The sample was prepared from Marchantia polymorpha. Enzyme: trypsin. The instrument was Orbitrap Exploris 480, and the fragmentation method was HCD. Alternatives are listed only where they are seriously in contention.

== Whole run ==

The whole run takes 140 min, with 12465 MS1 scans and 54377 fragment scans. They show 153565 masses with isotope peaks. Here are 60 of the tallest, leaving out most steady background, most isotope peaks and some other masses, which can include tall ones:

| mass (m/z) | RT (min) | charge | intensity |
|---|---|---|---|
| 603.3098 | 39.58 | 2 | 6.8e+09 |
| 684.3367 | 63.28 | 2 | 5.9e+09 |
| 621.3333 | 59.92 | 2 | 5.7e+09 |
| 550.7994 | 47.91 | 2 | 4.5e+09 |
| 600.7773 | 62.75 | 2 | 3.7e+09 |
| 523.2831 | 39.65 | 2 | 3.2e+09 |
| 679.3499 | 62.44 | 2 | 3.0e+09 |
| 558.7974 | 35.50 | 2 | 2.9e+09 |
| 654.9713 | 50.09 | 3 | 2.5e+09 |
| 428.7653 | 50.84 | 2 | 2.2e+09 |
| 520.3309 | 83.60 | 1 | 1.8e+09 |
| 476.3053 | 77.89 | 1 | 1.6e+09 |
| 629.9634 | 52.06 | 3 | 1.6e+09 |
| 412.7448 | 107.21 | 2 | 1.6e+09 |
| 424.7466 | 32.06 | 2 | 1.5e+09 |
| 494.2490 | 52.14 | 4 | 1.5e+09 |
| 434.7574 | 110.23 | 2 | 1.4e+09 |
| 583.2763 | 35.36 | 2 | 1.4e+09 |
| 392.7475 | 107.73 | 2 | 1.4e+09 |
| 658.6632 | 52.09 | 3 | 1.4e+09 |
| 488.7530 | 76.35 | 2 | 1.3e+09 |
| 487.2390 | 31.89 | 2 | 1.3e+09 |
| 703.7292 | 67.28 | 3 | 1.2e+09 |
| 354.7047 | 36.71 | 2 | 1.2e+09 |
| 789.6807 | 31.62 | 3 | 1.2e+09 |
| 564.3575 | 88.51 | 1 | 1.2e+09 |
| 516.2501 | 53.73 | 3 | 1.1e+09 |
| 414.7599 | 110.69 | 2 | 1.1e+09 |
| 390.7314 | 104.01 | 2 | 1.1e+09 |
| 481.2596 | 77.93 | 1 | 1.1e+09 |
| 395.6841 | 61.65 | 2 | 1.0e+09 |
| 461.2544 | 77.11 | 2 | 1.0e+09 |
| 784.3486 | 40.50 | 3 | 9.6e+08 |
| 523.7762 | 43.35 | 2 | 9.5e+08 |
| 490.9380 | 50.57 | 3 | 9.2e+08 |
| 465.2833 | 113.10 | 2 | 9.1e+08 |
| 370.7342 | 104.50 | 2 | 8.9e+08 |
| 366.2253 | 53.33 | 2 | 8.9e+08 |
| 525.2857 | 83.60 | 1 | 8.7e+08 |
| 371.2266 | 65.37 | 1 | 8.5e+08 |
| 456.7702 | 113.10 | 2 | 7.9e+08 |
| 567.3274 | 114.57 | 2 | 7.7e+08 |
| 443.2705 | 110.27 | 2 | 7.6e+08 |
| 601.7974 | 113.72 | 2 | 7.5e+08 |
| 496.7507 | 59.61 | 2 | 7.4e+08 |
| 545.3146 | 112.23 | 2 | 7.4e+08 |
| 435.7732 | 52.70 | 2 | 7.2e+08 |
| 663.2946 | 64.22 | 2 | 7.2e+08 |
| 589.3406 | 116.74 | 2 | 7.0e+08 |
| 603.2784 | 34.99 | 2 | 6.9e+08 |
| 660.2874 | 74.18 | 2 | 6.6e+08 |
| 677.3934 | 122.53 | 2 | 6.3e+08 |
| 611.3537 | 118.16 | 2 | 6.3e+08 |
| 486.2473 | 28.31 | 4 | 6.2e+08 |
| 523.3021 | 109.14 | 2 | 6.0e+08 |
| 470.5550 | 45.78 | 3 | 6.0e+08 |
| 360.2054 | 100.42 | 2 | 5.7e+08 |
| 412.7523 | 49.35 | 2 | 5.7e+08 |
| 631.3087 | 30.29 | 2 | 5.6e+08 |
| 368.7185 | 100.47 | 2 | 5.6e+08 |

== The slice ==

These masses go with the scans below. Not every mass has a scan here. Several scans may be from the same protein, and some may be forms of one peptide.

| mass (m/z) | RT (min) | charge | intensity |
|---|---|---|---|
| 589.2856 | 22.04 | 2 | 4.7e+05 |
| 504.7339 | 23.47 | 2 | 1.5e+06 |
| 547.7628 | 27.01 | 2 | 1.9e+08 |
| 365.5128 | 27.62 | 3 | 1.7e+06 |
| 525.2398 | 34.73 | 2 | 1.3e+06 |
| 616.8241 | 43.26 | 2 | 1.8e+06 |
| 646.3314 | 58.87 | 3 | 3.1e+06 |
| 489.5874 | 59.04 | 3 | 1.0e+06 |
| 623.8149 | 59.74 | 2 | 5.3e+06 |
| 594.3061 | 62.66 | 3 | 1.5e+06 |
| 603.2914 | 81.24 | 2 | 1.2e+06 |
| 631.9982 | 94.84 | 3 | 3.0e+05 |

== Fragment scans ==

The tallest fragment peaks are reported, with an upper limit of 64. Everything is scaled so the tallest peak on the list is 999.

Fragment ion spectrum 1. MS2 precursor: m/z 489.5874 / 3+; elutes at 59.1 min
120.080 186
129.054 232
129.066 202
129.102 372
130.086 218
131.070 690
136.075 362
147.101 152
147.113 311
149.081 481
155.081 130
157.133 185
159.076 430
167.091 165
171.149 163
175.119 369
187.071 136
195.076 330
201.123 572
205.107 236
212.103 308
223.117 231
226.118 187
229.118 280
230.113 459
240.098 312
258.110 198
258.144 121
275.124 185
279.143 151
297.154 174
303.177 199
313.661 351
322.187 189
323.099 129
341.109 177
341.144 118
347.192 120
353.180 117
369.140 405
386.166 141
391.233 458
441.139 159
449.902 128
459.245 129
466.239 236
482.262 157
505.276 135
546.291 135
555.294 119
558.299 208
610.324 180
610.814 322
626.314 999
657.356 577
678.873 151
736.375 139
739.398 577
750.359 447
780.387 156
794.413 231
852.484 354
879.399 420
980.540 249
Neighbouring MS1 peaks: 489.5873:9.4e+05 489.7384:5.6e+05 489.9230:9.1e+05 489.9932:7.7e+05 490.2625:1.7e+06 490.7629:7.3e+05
Marked peaks:
175.119: y1+
212.103: b2-H2O+
230.113: b2+
303.177: y2+
313.661: y4++
341.144: b3-NH3+
386.166: internal QQE
482.262: y7-NH3++
546.291: y8-H2O++
555.294: y8++
610.324: y9-H2O++
610.814: y9-NH3++
626.314: y4+
739.398: y5+
852.484: y6+
980.540: y7+
Match: TQQEQLLHWQR, probability 99%
From: non-specific serine/threonine protein kinase (Mp_1g14130, A0AAF6AQ00)

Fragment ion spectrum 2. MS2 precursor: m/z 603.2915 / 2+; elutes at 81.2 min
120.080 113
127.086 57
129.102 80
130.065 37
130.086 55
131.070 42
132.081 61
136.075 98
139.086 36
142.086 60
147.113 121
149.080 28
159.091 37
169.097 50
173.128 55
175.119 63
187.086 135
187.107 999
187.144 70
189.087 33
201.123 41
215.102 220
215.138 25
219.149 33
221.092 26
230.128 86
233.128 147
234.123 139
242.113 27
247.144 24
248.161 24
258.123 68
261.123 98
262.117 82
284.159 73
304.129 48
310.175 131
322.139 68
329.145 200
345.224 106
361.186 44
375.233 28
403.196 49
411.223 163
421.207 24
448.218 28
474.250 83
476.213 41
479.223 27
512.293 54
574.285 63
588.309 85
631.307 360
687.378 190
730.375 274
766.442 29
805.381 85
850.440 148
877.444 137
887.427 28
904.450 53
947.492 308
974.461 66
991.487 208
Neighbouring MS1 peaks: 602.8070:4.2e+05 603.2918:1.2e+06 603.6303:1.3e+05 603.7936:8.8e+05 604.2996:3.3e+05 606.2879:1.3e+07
Marked peaks:
120.080: imm. F
129.102: y1-H2O+
130.086: y1-NH3+
136.075: imm. Y
147.113: y1+
187.107: a2+
215.102: b2+
219.149: internal FV-CO
221.092: internal GY
234.123: internal NF-CO
247.144: internal FV
262.117: internal NF
304.129: internal GYT-H2O
310.175: y2+
322.139: internal GYT
329.145: b3+
361.186: internal VNF
411.223: y3+
421.207: internal VGYT
448.218: a4+
476.213: b4+
574.285: y4+
631.307: y5+
730.375: y6+
877.444: y7+
974.461: y8-NH3+
991.487: y8+
Match: DVNFVGYTYK, probability 99%
From: non-specific serine/threonine protein kinase (Mp_1g14130, A0AAF6AQ00)

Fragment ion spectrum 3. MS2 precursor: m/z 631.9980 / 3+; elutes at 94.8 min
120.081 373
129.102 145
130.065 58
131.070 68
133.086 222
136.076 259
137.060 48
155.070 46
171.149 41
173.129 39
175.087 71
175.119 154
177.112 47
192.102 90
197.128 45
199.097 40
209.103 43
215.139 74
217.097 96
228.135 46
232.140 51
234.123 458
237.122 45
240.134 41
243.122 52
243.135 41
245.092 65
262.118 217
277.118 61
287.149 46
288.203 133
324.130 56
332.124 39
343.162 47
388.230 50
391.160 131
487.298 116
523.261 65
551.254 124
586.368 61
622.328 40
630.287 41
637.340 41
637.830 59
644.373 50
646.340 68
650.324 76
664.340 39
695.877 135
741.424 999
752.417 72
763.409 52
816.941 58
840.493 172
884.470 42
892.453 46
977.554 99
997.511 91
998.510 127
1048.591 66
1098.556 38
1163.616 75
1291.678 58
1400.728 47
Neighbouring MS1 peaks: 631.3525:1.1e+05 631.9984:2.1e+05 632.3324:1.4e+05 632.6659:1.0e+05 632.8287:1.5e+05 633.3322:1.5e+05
Marked peaks:
120.081: imm. F
175.119: y1+
197.128: internal VP
209.103: internal AH
215.139: internal EI-CO
228.135: internal VQ
234.123: a2+
243.135: internal EI
245.092: b2-NH3+
262.118: b2+
277.118: internal FE
288.203: y2+
324.130: internal DAH
343.162: internal VQD
391.160: b3+
637.340: y12-H2O++
637.830: y12-NH3++
644.373: y6+
646.340: y12++
695.877: y13++
741.424: y7+
752.417: y14++
816.941: y15++
840.493: y8+
977.554: y9+
1048.591: y10+
1163.616: y11+
1291.678: y12+
Match: NFEIVQDAHVPGVAELR, probability 99%
From: non-specific serine/threonine protein kinase (Mp_1g14130, A0AAF6AQ00)

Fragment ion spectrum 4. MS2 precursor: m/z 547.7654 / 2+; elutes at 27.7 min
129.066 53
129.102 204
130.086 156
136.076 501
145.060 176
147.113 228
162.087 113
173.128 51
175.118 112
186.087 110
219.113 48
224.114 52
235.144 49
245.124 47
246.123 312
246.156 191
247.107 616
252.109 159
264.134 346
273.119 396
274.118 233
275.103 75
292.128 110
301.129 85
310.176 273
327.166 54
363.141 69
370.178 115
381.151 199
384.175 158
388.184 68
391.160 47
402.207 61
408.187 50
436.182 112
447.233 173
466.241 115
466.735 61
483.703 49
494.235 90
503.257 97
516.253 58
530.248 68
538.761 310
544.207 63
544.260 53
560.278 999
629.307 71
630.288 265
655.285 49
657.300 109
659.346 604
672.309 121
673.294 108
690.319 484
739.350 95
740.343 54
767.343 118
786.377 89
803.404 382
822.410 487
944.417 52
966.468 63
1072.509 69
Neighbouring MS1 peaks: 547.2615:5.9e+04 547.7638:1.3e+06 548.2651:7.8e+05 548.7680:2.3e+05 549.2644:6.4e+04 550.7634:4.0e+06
Marked peaks:
129.102: y1-H2O+
130.086: y1-NH3+
136.076: imm. Y
147.113: y1+
224.114: internal NH-CO
252.109: internal NH
264.134: a2+
274.118: b2-H2O+
275.103: b2-NH3+
292.128: b2+
301.129: internal HY
310.176: y2+
363.141: internal ENH-H2O
381.151: internal ENH
384.175: b6-H2O++
388.184: b3-NH3+
402.207: y6++
447.233: y3+
494.235: internal IENH
538.761: prec-H2O++
630.288: b5-H2O+
672.309: y5-H2O+
673.294: y5-NH3+
690.319: y5+
767.343: b6-H2O+
786.377: y6-NH3+
803.404: y6+
966.468: y7+
Match: QYIENHYK, probability 99%
From: non-specific serine/threonine protein kinase (Mp_1g14130, A0AAF6AQ00)

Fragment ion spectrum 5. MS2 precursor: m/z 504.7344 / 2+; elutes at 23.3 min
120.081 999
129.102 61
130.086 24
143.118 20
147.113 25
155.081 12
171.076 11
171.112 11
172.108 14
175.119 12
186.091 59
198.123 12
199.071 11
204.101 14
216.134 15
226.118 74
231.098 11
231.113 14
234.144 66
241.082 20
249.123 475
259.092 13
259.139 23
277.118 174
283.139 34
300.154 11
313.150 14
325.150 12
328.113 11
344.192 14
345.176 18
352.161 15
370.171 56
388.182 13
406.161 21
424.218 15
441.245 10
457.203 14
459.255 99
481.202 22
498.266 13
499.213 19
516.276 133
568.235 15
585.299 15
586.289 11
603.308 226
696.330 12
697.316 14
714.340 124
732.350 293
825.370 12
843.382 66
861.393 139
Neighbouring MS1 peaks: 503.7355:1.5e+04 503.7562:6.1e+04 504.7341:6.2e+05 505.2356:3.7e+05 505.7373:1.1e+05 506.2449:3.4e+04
Marked peaks:
120.081: imm. F
129.102: y1-H2O+
130.086: y1-NH3+
147.113: y1+
155.081: internal GP
198.123: internal PQ-CO
216.134: y2-H2O+
226.118: internal PQ
231.098: internal EE-CO
234.144: y2+
241.082: internal EE-H2O
249.123: a2+
259.092: internal EE
277.118: b2+
283.139: internal GPQ
313.150: internal PQS
344.192: y3-H2O+
345.176: y3-NH3+
370.171: internal SGPQ
406.161: b3+
441.245: y4-H2O+
459.255: y4+
498.266: y5-H2O+
516.276: y5+
585.299: y6-H2O+
603.308: y6+
714.340: y7-H2O+
732.350: y7+
843.382: y8-H2O+
861.393: y8+
Match: FEESGPQSK, probability 99%
From: non-specific serine/threonine protein kinase (Mp_1g14130, A0AAF6AQ00)

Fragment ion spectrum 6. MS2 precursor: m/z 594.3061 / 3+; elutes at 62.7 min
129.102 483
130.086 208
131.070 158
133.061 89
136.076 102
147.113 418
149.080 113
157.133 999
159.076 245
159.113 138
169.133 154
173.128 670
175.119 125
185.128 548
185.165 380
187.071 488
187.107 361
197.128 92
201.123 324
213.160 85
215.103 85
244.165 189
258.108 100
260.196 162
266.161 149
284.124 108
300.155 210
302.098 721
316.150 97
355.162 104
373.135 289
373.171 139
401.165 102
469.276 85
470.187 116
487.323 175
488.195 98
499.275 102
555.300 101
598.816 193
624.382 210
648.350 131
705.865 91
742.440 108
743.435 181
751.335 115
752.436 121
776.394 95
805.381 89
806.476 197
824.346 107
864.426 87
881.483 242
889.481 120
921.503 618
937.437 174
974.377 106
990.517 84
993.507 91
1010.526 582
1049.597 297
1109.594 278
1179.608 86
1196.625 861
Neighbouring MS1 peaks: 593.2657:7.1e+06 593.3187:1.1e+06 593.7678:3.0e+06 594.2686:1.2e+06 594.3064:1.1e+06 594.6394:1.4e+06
Marked peaks:
129.102: y1-H2O+
130.086: y1-NH3+
147.113: y1+
157.133: a2+
159.076: internal AD-CO
159.113: internal VS-CO
185.128: b2+
187.071: internal AD
187.107: internal VS
215.103: internal DV
244.165: y4++
258.108: internal EQ
260.196: y2+
300.155: b3+
302.098: internal DAD
316.150: internal SVE
373.135: internal ADAD
373.171: internal ADVS
401.165: internal DADV
487.323: y4+
555.300: y9++
598.816: y10++
624.382: y5+
648.350: y11++
705.865: y12++
752.436: y6+
881.483: y7+
993.507: y8-NH3+
1010.526: y8+
1109.594: y9+
1179.608: y10-NH3+
1196.625: y10+
Match: LADADVSVEEQHNLLK, probability 99%
From: a variant or close relative of non-specific serine/threonine protein kinase (Mp_1g14130, A0AAF6AQ00)

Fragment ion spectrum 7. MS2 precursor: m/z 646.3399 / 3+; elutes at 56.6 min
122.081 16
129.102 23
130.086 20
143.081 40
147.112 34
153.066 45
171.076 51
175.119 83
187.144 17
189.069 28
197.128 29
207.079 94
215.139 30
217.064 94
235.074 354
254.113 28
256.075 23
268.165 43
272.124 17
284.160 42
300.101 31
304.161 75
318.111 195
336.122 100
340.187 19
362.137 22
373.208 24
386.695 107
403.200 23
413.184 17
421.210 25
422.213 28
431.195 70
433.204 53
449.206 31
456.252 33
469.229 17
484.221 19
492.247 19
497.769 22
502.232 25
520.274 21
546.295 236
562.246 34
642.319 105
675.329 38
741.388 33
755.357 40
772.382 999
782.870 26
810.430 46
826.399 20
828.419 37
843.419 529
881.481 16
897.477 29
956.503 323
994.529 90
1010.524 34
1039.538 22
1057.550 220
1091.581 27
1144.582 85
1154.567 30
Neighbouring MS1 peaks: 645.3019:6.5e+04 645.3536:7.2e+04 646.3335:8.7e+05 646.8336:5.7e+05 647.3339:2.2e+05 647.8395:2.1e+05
Relative to scan 6, the neutral mass is about 156.10 Da heavier. Recurring here: scan 6's y1+, y7+ and y8+. Shifted by that mass: that scan's b3+ to 456.252 (b4+ here).
Marked peaks:
129.102: y1-H2O+
130.086: y1-NH3+
147.112: y1+
187.144: y3++
456.252: b4+
546.295: y9-H2O++
642.319: b6+
741.388: b7+
782.870: b14++
828.419: b8+
881.481: y7+
1010.524: y8+
1091.581: y9-H2O+
Match: RLADADVSVEEQHNLLK, probability 90%
From: a variant or close relative of non-specific serine/threonine protein kinase (Mp_1g14130, A0AAF6AQ00)
Probably mixed in: M[Oxidation]STLAPLEEER (2+, m/z 646.31): y1+ 175.119, b2+ 235.074, y2+ 304.161, b3+ 336.122, y3+ 433.204, b4+ 449.206, y4+ 562.246, y5+ 675.329, y6+ 772.382, y7+ 843.419, y8+ 956.503, y9+ 1057.550, y10+ 1144.582

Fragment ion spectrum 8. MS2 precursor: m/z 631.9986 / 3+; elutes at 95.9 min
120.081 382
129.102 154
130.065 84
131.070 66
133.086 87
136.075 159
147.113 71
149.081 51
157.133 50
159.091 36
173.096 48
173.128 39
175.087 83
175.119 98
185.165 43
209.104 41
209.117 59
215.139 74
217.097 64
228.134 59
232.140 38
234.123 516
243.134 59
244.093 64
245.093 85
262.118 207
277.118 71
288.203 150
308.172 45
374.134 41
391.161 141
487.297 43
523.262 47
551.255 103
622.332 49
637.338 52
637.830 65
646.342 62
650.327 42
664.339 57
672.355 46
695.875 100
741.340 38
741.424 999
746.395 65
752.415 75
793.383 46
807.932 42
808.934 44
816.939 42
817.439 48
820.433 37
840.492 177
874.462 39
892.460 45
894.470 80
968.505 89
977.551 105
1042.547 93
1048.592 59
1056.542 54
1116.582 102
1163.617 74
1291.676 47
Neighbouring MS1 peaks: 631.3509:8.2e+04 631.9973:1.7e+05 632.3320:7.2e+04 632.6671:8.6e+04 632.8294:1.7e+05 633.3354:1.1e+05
Same precursor as scan 3. Recurring here: scan 3's y9+, y10+, y11+, y12+, y12++, y13++, y14++ and y15++.
Marked peaks:
120.081: imm. F
175.119: y1+
209.104: internal AH
215.139: internal EI-CO
228.134: internal VQ
234.123: a2+
243.134: internal EI
244.093: internal QD
245.093: b2-NH3+
262.118: b2+
277.118: internal FE
288.203: y2+
308.172: internal AHV
374.134: b3-NH3+
391.161: b3+
637.338: y12-H2O++
637.830: y12-NH3++
646.342: y12++
695.875: y13++
741.424: y7+
752.415: y14++
807.932: y15-H2O++
816.939: y15++
817.439: y15++ isotope
840.492: y8+
977.551: y9+
1048.592: y10+
1163.617: y11+
1291.676: y12+
Match: NFEIVQDAHVPGVAELR, probability 99%
From: non-specific serine/threonine protein kinase (Mp_1g14130, A0AAF6AQ00)

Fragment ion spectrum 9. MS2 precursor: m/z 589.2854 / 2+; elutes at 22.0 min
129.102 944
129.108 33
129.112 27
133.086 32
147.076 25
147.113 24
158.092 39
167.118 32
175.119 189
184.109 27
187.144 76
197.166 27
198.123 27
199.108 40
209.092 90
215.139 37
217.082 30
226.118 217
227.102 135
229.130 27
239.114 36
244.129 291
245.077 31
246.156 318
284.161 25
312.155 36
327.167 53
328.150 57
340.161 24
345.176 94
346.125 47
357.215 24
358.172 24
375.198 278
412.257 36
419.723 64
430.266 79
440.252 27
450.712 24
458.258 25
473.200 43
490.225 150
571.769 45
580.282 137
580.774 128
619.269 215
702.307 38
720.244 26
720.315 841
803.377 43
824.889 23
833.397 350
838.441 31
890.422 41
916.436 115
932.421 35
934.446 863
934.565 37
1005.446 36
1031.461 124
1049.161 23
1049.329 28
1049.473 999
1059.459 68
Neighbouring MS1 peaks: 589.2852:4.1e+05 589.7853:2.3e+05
Marked peaks:
129.112: imm. R
158.092: y1-NH3+
175.119: y1+
187.144: internal TL-CO
215.139: internal TL
217.082: internal DT
226.118: b2-H2O+
227.102: b2-NH3+
229.130: y2-NH3+
244.129: b2+
245.077: internal ED
246.156: y2+
327.167: b3-H2O+
328.150: b3-NH3+
345.176: b3+
346.125: internal TED
358.172: y3-NH3+
375.198: y3+
430.266: a4+
440.252: b4-H2O+
458.258: b4+
473.200: y4-NH3+
490.225: y4+
580.282: prec-H2O++
580.774: prec-NH3++
619.269: y5+
702.307: y6-H2O+
720.315: y6+
803.377: b7+
833.397: y7+
916.436: y8-H2O+
932.421: b8+
934.446: y8+
1031.461: y9-H2O+
1049.473: y9+
Match: KDTLTEDEAR, probability 99%
From: non-specific serine/threonine protein kinase (Mp_1g14130, A0AAF6AQ00)

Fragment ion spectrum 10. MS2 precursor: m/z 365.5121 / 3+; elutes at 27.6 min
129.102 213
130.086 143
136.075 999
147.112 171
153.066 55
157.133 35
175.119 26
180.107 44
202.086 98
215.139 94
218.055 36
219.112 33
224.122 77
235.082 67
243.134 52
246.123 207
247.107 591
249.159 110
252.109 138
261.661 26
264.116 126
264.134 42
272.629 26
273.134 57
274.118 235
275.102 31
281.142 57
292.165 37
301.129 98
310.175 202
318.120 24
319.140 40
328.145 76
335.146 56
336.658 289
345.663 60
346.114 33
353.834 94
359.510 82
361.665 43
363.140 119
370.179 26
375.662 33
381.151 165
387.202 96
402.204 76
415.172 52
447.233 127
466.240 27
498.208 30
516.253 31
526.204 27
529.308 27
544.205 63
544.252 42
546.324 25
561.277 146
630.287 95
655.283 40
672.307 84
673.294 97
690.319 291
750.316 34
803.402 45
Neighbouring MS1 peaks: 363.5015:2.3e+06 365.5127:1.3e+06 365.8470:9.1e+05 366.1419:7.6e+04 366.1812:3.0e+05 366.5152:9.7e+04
The same neutral mass as scan 4, in a different charge state and at about the same time. Shared peaks include scan 4's y1+, y2+, y3+, y5+, y6+ and y6++.
Marked peaks:
129.102: y1-H2O+
130.086: y1-NH3+
136.075: imm. Y
147.112: y1+
215.139: internal IE-CO
224.122: y3++
243.134: internal IE
252.109: internal NH
264.134: a2+
272.629: y4-NH3++
273.134: internal HY-CO
274.118: b2-H2O+
275.102: b2-NH3+
281.142: y4++
292.165: y2-H2O+
301.129: internal HY
310.175: y2+
336.658: y5-H2O++
345.663: y5++
359.510: prec-H2O+++
363.140: internal ENH-H2O
381.151: internal ENH
387.202: b3-H2O+
402.204: y6++
415.172: internal NHY
447.233: y3+
544.252: y4-NH3+
561.277: y4+
630.287: b5-H2O+
672.307: y5-H2O+
673.294: y5-NH3+
690.319: y5+
803.402: y6+
Match: QYIENHYK, probability 99%
From: non-specific serine/threonine protein kinase (Mp_1g14130, A0AAF6AQ00)

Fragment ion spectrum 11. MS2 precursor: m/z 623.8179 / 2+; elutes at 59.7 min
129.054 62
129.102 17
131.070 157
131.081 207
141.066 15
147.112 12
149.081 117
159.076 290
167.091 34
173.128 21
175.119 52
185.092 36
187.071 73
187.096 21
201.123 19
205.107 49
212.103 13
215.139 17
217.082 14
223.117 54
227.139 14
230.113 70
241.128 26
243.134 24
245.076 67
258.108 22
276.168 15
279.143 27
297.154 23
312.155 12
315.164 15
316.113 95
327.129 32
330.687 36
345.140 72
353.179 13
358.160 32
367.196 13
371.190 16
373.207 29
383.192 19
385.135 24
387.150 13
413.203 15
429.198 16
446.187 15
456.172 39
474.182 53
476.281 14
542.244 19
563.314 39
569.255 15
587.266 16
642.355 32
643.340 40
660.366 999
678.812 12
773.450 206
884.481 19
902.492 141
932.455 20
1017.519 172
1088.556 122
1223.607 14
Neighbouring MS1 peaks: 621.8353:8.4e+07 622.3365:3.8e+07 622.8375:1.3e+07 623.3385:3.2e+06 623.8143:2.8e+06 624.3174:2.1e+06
Marked peaks:
131.081: a2+
141.066: b2-H2O+
159.076: b2+
173.128: internal SI-CO
175.119: y1+
185.092: internal PS
187.071: internal AD
201.123: internal SI
212.103: b3-H2O+
215.139: internal IT
217.082: internal DE-CO
230.113: b3+
243.134: internal EL
245.076: internal DE
258.108: internal AAD
276.168: y2+
316.113: internal ADE
327.129: b4-H2O+
330.687: y6++
345.140: b4+
358.160: internal DEL
387.150: internal AADE
429.198: internal ADEL
446.187: a5+
456.172: b5-H2O+
474.182: b5+
476.281: y4+
563.314: y5+
569.255: b6-H2O+
587.266: b6+
642.355: y6-H2O+
643.340: y6-NH3+
660.366: y6+
773.450: y7+
884.481: y8-H2O+
902.492: y8+
1017.519: y9+
1088.556: y10+
Match: SAADELPSSITR, probability 99%
From: non-specific serine/threonine protein kinase (Mp_1g14130, A0AAF6AQ00)

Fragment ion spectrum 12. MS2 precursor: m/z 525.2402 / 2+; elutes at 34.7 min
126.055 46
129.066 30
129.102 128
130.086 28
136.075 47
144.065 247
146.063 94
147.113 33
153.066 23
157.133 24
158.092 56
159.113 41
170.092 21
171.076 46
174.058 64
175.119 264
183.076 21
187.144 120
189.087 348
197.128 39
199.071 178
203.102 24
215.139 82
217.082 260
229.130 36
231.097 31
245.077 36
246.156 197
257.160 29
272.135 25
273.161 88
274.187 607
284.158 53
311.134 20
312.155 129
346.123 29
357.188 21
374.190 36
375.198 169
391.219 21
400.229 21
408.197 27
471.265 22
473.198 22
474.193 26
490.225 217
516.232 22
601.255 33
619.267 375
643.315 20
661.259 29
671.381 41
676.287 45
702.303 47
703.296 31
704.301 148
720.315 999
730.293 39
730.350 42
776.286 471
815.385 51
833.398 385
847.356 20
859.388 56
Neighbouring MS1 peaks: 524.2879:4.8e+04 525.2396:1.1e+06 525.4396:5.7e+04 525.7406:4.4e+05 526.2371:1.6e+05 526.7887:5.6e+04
Relative to scan 9, the neutral mass is about 128.09 Da lighter. The peaks in common include that scan's y1+, y2+, y3+, y4+, y5+, y6+ and y7+. Moved by the same mass: that scan's b3+ to 217.082 (b2+ here).
Marked peaks:
158.092: y1-NH3+
175.119: y1+
187.144: internal TL-CO
189.087: a2+
197.128: internal TL-H2O
199.071: b2-H2O+
203.102: internal TE-CO
215.139: internal TL
217.082: b2+
229.130: y2-NH3+
231.097: internal TE
245.077: internal ED
246.156: y2+
312.155: b3-H2O+
346.123: internal TED
357.188: y3-H2O+
375.198: y3+
408.197: y7-H2O++
473.198: y4-NH3+
490.225: y4+
516.232: prec-H2O++
601.255: y5-H2O+
619.267: y5+
702.303: y6-H2O+
720.315: y6+
815.385: y7-H2O+
833.398: y7+
Match: DTLTEDEAR, probability 99%
From: non-specific serine/threonine protein kinase (Mp_1g14130, A0AAF6AQ00)

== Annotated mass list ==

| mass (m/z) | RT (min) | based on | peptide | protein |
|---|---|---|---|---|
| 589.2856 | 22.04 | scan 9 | KDTLTEDEAR | non-specific serine/threonine protein kinase (A0AAF6AQ00) |
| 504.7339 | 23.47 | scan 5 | FEESGPQSK | non-specific serine/threonine protein kinase (A0AAF6AQ00) |
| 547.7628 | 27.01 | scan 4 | QYIENHYK | non-specific serine/threonine protein kinase (A0AAF6AQ00) |
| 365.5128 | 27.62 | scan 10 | QYIENHYK | non-specific serine/threonine protein kinase (A0AAF6AQ00) |
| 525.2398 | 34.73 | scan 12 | DTLTEDEAR | non-specific serine/threonine protein kinase (A0AAF6AQ00) |
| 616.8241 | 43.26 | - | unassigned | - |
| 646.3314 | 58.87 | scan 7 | RLADADVSVEEQHNLLK | a variant or close relative of non-specific serine/threonine protein kinase (A0AAF6AQ00) |
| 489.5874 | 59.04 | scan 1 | TQQEQLLHWQR | non-specific serine/threonine protein kinase (A0AAF6AQ00) |
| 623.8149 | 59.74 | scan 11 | SAADELPSSITR | non-specific serine/threonine protein kinase (A0AAF6AQ00) |
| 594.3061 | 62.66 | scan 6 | LADADVSVEEQHNLLK | a variant or close relative of non-specific serine/threonine protein kinase (A0AAF6AQ00) |
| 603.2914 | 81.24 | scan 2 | DVNFVGYTYK | non-specific serine/threonine protein kinase (A0AAF6AQ00) |
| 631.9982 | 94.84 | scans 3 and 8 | NFEIVQDAHVPGVAELR | non-specific serine/threonine protein kinase (A0AAF6AQ00) |

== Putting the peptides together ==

- Scans 1, 2, 3, 4, 5, 6, 7, 8, 9, 10, 11 and 12: 10 peptides of non-specific serine/threonine protein kinase (Mp_1g14130, A0AAF6AQ00) or of its close relatives.